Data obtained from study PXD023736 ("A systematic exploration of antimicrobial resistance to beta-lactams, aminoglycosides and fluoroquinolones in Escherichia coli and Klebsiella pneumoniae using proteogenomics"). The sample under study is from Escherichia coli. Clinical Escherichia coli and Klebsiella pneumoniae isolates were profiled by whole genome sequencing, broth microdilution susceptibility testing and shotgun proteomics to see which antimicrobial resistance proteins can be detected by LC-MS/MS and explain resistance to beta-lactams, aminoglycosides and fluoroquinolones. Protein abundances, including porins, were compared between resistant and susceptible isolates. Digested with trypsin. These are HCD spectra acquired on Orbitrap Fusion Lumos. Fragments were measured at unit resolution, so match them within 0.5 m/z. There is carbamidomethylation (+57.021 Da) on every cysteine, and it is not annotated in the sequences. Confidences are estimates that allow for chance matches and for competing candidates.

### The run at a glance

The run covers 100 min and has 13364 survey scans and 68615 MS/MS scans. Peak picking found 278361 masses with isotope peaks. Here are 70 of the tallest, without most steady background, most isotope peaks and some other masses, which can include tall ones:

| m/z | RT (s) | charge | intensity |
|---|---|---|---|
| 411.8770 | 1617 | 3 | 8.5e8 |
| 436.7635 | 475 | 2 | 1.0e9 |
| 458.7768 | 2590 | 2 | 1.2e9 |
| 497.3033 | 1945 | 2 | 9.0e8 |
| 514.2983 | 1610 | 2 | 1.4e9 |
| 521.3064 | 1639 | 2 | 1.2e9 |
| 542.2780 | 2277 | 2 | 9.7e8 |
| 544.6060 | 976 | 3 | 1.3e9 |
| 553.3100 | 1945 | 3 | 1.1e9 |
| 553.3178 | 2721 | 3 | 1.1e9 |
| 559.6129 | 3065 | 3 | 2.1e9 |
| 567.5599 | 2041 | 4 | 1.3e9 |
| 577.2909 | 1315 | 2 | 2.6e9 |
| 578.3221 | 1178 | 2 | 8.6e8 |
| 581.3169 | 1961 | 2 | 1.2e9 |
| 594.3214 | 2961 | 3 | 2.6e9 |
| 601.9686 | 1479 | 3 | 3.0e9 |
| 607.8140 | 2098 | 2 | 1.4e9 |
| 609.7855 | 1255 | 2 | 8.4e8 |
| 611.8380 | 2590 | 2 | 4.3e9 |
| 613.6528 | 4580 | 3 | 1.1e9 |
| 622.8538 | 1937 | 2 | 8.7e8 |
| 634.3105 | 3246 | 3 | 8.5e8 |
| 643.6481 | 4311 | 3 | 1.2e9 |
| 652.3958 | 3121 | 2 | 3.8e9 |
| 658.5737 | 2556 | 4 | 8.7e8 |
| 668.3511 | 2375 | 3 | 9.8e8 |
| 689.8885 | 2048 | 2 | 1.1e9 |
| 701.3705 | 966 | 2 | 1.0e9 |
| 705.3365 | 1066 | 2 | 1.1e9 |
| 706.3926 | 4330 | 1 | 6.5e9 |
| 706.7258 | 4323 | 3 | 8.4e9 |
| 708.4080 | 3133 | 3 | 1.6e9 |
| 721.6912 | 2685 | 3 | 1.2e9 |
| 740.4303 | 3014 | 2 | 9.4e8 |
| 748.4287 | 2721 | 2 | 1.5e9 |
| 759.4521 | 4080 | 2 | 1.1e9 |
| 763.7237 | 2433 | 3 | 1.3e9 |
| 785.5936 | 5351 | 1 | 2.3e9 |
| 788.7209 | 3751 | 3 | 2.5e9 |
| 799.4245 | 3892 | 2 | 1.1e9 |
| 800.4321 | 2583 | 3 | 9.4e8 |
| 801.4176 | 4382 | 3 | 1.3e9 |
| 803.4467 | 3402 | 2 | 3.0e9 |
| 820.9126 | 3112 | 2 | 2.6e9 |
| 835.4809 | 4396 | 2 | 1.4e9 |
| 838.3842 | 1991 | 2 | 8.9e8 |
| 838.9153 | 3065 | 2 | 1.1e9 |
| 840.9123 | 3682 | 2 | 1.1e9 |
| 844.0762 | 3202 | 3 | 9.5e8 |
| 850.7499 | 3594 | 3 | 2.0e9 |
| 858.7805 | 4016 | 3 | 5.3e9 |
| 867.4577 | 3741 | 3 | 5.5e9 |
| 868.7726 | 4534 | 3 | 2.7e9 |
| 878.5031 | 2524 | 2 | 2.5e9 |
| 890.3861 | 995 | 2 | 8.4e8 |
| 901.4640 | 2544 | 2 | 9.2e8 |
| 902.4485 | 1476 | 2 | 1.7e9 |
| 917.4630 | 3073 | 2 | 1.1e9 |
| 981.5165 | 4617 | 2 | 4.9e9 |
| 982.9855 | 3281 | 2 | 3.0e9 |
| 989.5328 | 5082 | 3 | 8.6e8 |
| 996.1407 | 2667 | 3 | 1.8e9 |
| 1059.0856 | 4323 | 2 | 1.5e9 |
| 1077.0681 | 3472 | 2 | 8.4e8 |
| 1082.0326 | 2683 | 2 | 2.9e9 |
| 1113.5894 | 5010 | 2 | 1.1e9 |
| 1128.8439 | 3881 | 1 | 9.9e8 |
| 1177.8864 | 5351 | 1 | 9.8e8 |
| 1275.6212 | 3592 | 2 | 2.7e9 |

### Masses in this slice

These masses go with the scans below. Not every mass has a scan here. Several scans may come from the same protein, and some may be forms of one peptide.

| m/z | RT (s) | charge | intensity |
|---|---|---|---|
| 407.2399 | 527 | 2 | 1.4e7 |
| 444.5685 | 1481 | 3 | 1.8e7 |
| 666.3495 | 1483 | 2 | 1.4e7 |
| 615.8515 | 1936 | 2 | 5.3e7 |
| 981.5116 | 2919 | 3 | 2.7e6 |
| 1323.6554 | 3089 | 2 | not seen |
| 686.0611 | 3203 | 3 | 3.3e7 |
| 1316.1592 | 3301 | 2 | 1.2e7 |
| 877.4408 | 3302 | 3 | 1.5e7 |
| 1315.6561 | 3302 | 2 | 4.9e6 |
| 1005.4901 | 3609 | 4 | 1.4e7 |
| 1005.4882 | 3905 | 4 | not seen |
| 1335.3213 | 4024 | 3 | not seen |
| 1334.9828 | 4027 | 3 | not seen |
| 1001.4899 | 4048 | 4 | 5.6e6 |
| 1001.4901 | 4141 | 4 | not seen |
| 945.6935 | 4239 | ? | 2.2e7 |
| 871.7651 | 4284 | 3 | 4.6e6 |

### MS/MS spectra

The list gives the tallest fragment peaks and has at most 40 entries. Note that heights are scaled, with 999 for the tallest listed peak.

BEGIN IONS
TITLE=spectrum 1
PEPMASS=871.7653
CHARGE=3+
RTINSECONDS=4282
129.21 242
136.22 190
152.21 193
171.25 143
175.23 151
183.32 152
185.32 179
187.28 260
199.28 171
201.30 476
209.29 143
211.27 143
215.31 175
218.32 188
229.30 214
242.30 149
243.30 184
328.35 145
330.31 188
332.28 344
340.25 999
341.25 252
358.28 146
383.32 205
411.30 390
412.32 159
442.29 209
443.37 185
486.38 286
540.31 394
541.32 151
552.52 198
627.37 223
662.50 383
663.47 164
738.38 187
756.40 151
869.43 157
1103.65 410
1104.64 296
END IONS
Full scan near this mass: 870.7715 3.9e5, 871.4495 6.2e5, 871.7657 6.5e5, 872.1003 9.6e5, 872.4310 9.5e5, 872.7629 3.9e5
Likeliest peptide: (pyro)-QPMAESELLQGTLEPTNEPYAIAK
Reliability: 0.90
Source protein: GDP-L-fucose synthase (fcl, P32055)
Matched peaks: 129.21 -> y1-H2O, 136.22 -> immonium Y, 209.29 -> b2, 218.32 -> y2, 340.25 -> b3, 383.32 -> a4, 411.30 -> b4, 540.31 -> b5, 541.32 -> b5 isotope, 552.52 -> y10^2+, 627.37 -> b6, 662.50 -> y6, 663.47 -> y6 isotope, 738.38 -> b7-H2O, 756.40 -> b7, 869.43 -> b8, 1103.65 -> y10, 1104.64 -> y10 isotope

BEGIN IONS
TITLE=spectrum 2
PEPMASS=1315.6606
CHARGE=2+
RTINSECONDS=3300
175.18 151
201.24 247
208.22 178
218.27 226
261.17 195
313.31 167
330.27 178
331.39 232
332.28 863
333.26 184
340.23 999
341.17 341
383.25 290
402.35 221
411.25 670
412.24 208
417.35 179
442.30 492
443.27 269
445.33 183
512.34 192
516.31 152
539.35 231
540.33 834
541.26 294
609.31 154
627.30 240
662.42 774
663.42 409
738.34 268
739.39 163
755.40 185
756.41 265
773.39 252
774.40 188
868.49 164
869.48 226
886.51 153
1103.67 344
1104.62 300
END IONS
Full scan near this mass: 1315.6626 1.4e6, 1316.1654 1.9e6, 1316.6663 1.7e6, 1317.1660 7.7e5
Relative to scan 1, the neutral mass is about 17.03 Da heavier. Recurring here: scan 1's y2, y6 and y10. Shifted by that mass: that scan's b7 to 773.39, b8 to 886.51.
Likeliest peptide: QPMAESELLQGTLEPTNEPYAIAK
Reliability: 0.90
Source protein: GDP-L-fucose synthase (fcl, P32055)
Matched peaks: 201.24 -> y2-NH3, 208.22 -> b2-H2O, 218.27 -> y2, 313.31 -> y3-H2O, 331.39 -> y3, 340.23 -> b3-NH3, 402.35 -> y4, 411.25 -> b4-NH3, 412.24 -> b4-NH3 isotope, 539.35 -> b5-H2O, 540.33 -> b5-NH3, 541.26 -> b5-NH3 isotope, 627.30 -> b6-NH3, 662.42 -> y6, 663.42 -> y6 isotope, 755.40 -> b7-H2O, 756.41 -> b7-NH3, 773.39 -> b7, 868.49 -> b8-H2O, 869.48 -> b8-NH3, 886.51 -> b8, 1103.67 -> y10, 1104.62 -> y10 isotope

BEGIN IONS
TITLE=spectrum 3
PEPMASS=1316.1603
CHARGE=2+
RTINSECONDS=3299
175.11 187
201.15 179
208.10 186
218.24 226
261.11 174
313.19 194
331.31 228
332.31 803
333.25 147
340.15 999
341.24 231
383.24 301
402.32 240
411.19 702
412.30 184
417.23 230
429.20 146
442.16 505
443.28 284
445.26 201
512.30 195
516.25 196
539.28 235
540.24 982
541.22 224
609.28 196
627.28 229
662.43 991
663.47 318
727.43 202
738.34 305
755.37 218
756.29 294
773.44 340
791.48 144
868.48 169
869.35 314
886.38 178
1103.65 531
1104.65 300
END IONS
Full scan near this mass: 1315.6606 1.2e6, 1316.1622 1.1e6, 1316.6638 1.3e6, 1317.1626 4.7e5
Likeliest peptide: QPMAESELLQGTLEPTNEPYAIAK picked at isotope +1
Reliability: 0.90
Source protein: GDP-L-fucose synthase (fcl, P32055)
Matched peaks: 201.15 -> y2-NH3, 208.10 -> b2-H2O, 218.24 -> y2, 331.31 -> y3, 340.15 -> b3-NH3, 402.32 -> y4, 411.19 -> b4-NH3, 412.30 -> b4-NH3 isotope, 539.28 -> b5-H2O, 540.24 -> b5-NH3, 541.22 -> b5-NH3 isotope, 627.28 -> b6-NH3, 662.43 -> y6, 663.47 -> y6 isotope, 755.37 -> b7-H2O, 756.29 -> b7-NH3, 773.44 -> b7, 791.48 -> y7, 868.48 -> b8-H2O, 869.35 -> b8-NH3, 886.38 -> b8, 1103.65 -> y10, 1104.65 -> y10 isotope

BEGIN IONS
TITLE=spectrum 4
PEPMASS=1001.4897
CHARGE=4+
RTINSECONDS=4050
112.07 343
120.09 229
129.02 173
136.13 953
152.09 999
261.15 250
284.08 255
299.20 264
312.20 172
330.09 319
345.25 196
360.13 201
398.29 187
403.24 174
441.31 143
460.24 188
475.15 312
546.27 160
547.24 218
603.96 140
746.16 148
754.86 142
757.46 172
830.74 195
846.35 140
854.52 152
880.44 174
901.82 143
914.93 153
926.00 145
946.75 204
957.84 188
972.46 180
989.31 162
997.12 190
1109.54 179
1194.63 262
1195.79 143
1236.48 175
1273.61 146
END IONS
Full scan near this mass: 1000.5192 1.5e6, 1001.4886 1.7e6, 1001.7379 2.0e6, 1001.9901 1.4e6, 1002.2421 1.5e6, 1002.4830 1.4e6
Likeliest peptide: VGGIVANNTYPADFIYQNMMIESNIIHAAHQNDVNK picked at isotope +1
Reliability: 0.45
Alternatives: something else (confidence 0.55)
Source protein: GDP-L-fucose synthase (fcl, P32055), if the peptide is right
Matched peaks: 120.09 -> immonium F, 129.02 -> a2 or y1-H2O, 136.13 -> immonium Y, 261.15 -> y2, 299.20 -> a4, 360.13 -> y3, 398.29 -> a5, 475.15 -> y4, 854.52 -> y7, 901.82 -> y16^2+, 972.46 -> b10-NH3, 989.31 -> b10

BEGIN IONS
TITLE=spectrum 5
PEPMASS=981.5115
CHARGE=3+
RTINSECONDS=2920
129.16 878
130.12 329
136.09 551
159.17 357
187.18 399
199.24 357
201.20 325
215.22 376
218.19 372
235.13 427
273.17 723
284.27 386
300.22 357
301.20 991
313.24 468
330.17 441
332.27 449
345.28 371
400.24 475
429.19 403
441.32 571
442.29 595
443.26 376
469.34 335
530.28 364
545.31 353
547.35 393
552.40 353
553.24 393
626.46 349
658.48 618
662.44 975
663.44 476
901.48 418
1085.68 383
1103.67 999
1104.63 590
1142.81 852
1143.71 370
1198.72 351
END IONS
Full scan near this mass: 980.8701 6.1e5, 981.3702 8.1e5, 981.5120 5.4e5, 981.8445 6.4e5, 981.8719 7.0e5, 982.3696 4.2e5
Relative to scan 2, this peptide measures about 312.21 Da heavier. Shared peaks include scan 2's y2, y6 and y10. Shifted by that mass: that scan's b8 to 1198.72 (b11 here).
Likeliest peptide: LAKQPMAESELLQGTLEPTNEPYAIAK
Reliability: 0.90
Source protein: GDP-L-fucose synthase (fcl, P32055)
Matched peaks: 129.16 -> y1-H2O, 136.09 -> immonium Y, 218.19 -> y2, 313.24 -> b3, 441.32 -> b4, 547.35 -> y5-H2O, 662.44 -> y6, 663.44 -> y6 isotope, 1103.67 -> y10, 1104.63 -> y10 isotope, 1198.72 -> b11

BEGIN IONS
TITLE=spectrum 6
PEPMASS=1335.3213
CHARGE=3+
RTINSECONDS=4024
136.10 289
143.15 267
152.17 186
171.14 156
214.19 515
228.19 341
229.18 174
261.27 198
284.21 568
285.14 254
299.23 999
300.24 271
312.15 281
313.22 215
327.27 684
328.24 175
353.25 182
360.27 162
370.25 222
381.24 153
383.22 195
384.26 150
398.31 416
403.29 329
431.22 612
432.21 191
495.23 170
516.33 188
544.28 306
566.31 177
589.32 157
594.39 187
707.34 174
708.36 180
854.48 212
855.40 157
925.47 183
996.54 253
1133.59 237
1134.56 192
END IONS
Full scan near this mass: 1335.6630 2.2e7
Likeliest peptide: VGGIVANNTYPADFIYQNMMIESNIIHAAHQNDVNK picked at isotope +2
Reliability: 0.80
Alternatives: something else (confidence 0.20)
Source protein: GDP-L-fucose synthase (fcl, P32055), if the peptide is right
Matched peaks: 136.10 -> immonium Y, 214.19 -> b3, 261.27 -> y2, 299.23 -> a4, 327.27 -> b4, 360.27 -> y3, 398.31 -> a5, 589.32 -> y5, 594.39 -> b7-NH3, 707.34 -> b8-H2O, 708.36 -> b8-NH3, 854.48 -> y7, 925.47 -> y8, 996.54 -> y9, 1133.59 -> y10, 1134.56 -> y10 isotope

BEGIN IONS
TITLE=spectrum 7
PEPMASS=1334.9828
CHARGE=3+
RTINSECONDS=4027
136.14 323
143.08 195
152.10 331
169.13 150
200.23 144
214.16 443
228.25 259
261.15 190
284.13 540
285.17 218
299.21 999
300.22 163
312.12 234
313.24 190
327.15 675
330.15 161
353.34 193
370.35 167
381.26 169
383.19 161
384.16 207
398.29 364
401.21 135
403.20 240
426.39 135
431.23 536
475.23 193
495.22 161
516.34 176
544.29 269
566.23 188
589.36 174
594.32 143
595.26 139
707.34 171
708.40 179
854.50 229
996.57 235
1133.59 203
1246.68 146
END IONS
Likeliest peptide: VGGIVANNTYPADFIYQNMMIESNIIHAAHQNDVNK picked at isotope +1
Reliability: 0.75
Alternatives: something else (confidence 0.25)
Source protein: GDP-L-fucose synthase (fcl, P32055), if the peptide is right
Matched peaks: 136.14 -> immonium Y, 214.16 -> b3, 261.15 -> y2, 299.21 -> a4, 327.15 -> b4, 398.29 -> a5, 426.39 -> b5, 475.23 -> y4, 589.36 -> y5, 594.32 -> b7-NH3, 707.34 -> b8-H2O, 708.40 -> b8-NH3, 854.50 -> y7, 996.57 -> y9, 1133.59 -> y10, 1246.68 -> y11

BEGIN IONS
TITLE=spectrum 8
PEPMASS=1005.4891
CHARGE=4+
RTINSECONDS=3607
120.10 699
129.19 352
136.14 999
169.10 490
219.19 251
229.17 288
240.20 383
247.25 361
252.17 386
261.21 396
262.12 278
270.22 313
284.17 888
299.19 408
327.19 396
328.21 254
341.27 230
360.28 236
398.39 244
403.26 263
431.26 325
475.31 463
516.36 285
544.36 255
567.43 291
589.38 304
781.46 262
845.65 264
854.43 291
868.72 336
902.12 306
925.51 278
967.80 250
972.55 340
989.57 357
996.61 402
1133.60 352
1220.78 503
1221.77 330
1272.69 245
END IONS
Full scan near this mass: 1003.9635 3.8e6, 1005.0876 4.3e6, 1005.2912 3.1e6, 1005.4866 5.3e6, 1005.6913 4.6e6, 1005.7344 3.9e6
Likeliest peptide: VGGIVANNTYPADFIYQNM(ox)MIESNIIHAAHQNDVNK picked at isotope +1
Reliability: 0.50
Alternatives: VGGIVANNTYPADFIYQNMM(ox)IESNIIHAAHQNDVNK picked at isotope +1 (confidence 0.20); VGGIVANNTYPADFIYQNM(ox)MIESN(deam)IIHAAHQNDVNK (confidence 0.10); something else (confidence 0.20)
Source protein: GDP-L-fucose synthase (fcl, P32055)
Matched peaks, assuming the first: 120.10 -> immonium F, 129.19 -> a2 or y1-H2O, 136.14 -> immonium Y, 261.21 -> y2, 327.19 -> b4, 360.28 -> y3, 398.39 -> a5, 475.31 -> y4, 567.43 -> y10^2+, 589.38 -> y5, 845.65 -> y15^2+, 854.43 -> y7, 902.12 -> y16^2+, 925.51 -> y8, 967.80 -> y17^2+, 989.57 -> b10, 996.61 -> y9, 1133.60 -> y10, 1272.69 -> b13

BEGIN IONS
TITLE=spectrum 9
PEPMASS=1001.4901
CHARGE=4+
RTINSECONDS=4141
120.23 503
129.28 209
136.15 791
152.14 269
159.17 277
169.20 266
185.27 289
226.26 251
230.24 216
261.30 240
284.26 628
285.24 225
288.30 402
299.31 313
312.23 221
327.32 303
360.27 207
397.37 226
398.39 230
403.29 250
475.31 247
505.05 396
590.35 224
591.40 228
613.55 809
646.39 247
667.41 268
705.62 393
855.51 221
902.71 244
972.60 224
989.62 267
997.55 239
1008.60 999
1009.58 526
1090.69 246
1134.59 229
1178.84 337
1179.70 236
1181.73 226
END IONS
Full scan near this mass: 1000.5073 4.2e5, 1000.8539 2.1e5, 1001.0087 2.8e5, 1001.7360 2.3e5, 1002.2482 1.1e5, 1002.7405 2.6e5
Likeliest peptide: VGGIVANNTYPADFIYQNMMIESNIIHAAHQN(deam)DVNK
Reliability: 0.80
Alternatives: VGGIVANNTYPADFIYQNMMIESNIIHAAHQ(deam)NDVNK (confidence 0.05); something else (confidence 0.15)
Source protein: GDP-L-fucose synthase (fcl, P32055)
Matched peaks, assuming the first: 120.23 -> immonium F, 129.28 -> a2 or y1-H2O, 136.15 -> immonium Y, 261.30 -> y2, 299.31 -> a4, 327.32 -> b4, 360.27 -> y3, 398.39 -> a5, 475.31 -> y4, 590.35 -> y5, 855.51 -> y7, 902.71 -> y16^2+, 972.60 -> b10-NH3, 989.62 -> b10, 997.55 -> y9, 1090.69 -> y19^2+, 1134.59 -> y10

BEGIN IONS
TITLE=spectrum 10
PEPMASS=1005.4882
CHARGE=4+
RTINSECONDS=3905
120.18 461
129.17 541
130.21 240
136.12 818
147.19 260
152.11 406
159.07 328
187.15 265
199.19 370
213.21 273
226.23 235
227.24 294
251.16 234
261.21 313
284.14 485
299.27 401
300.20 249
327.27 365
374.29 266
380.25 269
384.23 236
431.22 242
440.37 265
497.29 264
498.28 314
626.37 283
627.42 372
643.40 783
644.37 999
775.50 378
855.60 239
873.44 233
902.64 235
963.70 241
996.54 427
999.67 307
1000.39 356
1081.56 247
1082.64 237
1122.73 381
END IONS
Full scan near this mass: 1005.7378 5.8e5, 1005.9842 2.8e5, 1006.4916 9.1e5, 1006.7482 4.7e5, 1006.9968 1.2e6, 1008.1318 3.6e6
Likeliest peptide: VGGIVANNTYPADFIYQNM(ox)MIESNIIHAAHQNDVNK picked at isotope +1
Reliability: 0.35
Alternatives: LLPTGEDFASHVYPCYTSHRKETIM(ox)TNNPPSAQIK (confidence 0.10); VGGIVANNTYPADFIYQNMM(ox)IESN(deam)IIHAAHQNDVNK (confidence 0.05); VGGIVANNTYPADFIYQNM(ox)MIESN(deam)IIHAAHQNDVNK (confidence 0.05); something else (confidence 0.45)
Source protein: GDP-L-fucose synthase (fcl, P32055), if the peptide is right
Matched peaks, assuming the first: 120.18 -> immonium F, 129.17 -> a2 or y1-H2O, 136.12 -> immonium Y, 147.19 -> y1, 261.21 -> y2, 327.27 -> b4, 497.29 -> b6, 775.50 -> y20^3+, 996.54 -> y9

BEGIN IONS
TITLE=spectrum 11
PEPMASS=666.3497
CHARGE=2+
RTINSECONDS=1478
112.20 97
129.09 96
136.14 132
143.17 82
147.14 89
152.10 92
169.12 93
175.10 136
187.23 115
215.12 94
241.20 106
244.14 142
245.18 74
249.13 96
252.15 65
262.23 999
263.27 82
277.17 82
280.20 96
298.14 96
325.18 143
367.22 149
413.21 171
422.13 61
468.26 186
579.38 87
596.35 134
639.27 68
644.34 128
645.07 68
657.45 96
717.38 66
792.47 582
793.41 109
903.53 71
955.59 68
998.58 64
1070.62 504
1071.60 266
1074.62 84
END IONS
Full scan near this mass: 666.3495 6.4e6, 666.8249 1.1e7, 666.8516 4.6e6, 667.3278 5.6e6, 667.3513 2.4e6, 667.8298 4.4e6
Likeliest peptide: TRDELNLLDSR
Reliability: 0.99
Source protein: GDP-L-fucose synthase (fcl, P32055)
Matched peaks: 175.10 -> y1, 241.20 -> b2-NH3, 244.14 -> y2-H2O, 262.23 -> y2, 579.38 -> b10^2+, 657.45 -> precursor-H2O^2+, 717.38 -> y6, 955.59 -> b8, 1070.62 -> b9, 1071.60 -> b9 isotope, 1074.62 -> y9

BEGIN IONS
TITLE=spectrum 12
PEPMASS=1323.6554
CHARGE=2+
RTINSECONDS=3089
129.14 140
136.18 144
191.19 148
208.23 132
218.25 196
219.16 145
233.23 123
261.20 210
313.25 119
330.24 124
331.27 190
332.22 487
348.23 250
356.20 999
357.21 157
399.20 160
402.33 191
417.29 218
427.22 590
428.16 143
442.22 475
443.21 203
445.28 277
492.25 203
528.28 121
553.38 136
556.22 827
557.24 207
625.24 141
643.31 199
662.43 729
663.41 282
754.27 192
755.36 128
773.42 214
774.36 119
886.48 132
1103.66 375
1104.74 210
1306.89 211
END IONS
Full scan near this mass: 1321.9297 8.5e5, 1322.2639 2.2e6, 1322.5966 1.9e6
Compared with scan 2, the neutral mass is about 15.99 Da heavier. Shared peaks include that scan's y2, y3, y4, y6 and y10.
Likeliest peptide: QPM(ox)AESELLQGTLEPTNEPYAIAK
Reliability: 0.60
Alternatives: something else (confidence 0.40)
Source protein: GDP-L-fucose synthase (fcl, P32055), if the peptide is right
Matched peaks: 129.14 -> y1-H2O, 136.18 -> immonium Y, 208.23 -> b2-H2O, 218.25 -> y2, 313.25 -> y3-H2O, 331.27 -> y3, 356.20 -> b3-NH3, 357.21 -> b3-NH3 isotope, 402.33 -> y4, 427.22 -> b4-NH3, 428.16 -> b4-NH3 isotope, 556.22 -> b5-NH3, 557.24 -> b5-NH3 isotope, 643.31 -> b6-NH3, 662.43 -> y6, 663.41 -> y6 isotope, 773.42 -> y7-H2O, 774.36 -> y7-H2O isotope, 1103.66 -> y10, 1104.74 -> y10 isotope

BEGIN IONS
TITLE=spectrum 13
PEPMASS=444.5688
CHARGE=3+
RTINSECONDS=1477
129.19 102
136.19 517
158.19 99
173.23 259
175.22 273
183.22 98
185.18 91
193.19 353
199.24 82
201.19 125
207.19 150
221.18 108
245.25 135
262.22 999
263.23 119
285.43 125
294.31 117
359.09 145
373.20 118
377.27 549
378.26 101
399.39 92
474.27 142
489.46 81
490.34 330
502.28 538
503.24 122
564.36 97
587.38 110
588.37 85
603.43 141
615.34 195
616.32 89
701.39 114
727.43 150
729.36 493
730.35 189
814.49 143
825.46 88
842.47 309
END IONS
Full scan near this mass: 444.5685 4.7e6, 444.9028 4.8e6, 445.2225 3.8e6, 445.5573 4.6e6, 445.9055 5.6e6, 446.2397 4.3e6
Likeliest peptide: TRDELNLLDSR
Reliability: 0.99
Source protein: GDP-L-fucose synthase (fcl, P32055)
Matched peaks: 158.19 -> y1-NH3, 175.22 -> y1, 262.22 -> y2, 373.20 -> b3, 377.27 -> y3, 378.26 -> y3 isotope, 474.27 -> a4, 490.34 -> y4, 502.28 -> b4, 503.24 -> b4 isotope, 603.43 -> y5, 615.34 -> b5, 616.32 -> b5 isotope, 729.36 -> b6, 730.35 -> b6 isotope, 842.47 -> b7

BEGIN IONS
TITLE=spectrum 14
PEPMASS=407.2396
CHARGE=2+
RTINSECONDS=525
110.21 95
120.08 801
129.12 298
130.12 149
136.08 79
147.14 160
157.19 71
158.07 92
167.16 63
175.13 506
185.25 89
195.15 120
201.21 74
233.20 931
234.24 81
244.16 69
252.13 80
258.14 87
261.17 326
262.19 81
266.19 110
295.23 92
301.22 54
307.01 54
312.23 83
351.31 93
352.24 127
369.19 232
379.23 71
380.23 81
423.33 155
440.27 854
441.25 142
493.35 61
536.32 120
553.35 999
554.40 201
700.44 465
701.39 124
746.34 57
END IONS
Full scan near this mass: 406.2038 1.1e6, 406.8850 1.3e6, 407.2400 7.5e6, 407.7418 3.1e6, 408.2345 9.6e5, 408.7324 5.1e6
Likeliest peptide: IFIAGHR
Reliability: 0.99
Source protein: a variant or close relative of GDP-L-fucose synthase (fcl, P32055)
Matched peaks: 110.21 -> immonium H, 120.08 -> immonium F, 157.19 -> y1-H2O, 158.07 -> y1-NH3, 175.13 -> y1, 233.20 -> a2, 244.16 -> b2-NH3, 261.17 -> b2, 295.23 -> y2-NH3, 312.23 -> y2, 352.24 -> y3-NH3, 369.19 -> y3, 440.27 -> y4, 441.25 -> y4 isotope, 536.32 -> y5-NH3, 553.35 -> y5, 554.40 -> y5 isotope, 700.44 -> y6, 701.39 -> y6 isotope

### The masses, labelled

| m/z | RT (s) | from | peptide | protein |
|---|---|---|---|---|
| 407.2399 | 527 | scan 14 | IFIAGHR | a variant or close relative of fcl |
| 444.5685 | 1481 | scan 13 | TRDELNLLDSR | fcl |
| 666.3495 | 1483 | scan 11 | TRDELNLLDSR | fcl |
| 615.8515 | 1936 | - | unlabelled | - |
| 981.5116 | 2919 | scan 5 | LAKQPMAESELLQGTLEPTNEPYAIAK | fcl |
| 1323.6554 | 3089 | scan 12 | QPM(ox)AESELLQGTLEPTNEPYAIAK (uncertain) | fcl, if the peptide is right |
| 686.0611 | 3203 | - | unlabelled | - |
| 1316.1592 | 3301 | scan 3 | QPMAESELLQGTLEPTNEPYAIAK picked at isotope +1 | fcl |
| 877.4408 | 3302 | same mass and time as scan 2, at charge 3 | QPMAESELLQGTLEPTNEPYAIAK | fcl |
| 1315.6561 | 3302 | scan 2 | QPMAESELLQGTLEPTNEPYAIAK | fcl |
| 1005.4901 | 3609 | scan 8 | VGGIVANNTYPADFIYQNM(ox)MIESNIIHAAHQNDVNK picked at isotope +1 (modification uncertain) | fcl |
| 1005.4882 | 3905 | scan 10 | VGGIVANNTYPADFIYQNM(ox)MIESNIIHAAHQNDVNK picked at isotope +1 (only a guess) | fcl, if the peptide is right |
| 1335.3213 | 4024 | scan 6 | VGGIVANNTYPADFIYQNMMIESNIIHAAHQNDVNK picked at isotope +2 (uncertain) | fcl, if the peptide is right |
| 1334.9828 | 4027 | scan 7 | VGGIVANNTYPADFIYQNMMIESNIIHAAHQNDVNK picked at isotope +1 (uncertain) | fcl, if the peptide is right |
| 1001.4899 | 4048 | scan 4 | VGGIVANNTYPADFIYQNMMIESNIIHAAHQNDVNK picked at isotope +1 (only a guess) | fcl, if the peptide is right |
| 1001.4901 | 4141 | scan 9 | VGGIVANNTYPADFIYQNMMIESNIIHAAHQN(deam)DVNK (site uncertain) | fcl |
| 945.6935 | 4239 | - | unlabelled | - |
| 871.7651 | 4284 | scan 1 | (pyro)-QPMAESELLQGTLEPTNEPYAIAK | fcl |

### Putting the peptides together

- Scans 1, 2, 3, 5, 8, 9, 11, 13 and 14: 5 peptides of GDP-L-fucose synthase (fcl, P32055) or of its close relatives. Scans 4, 6, 7, 10 and 12 may belong here too.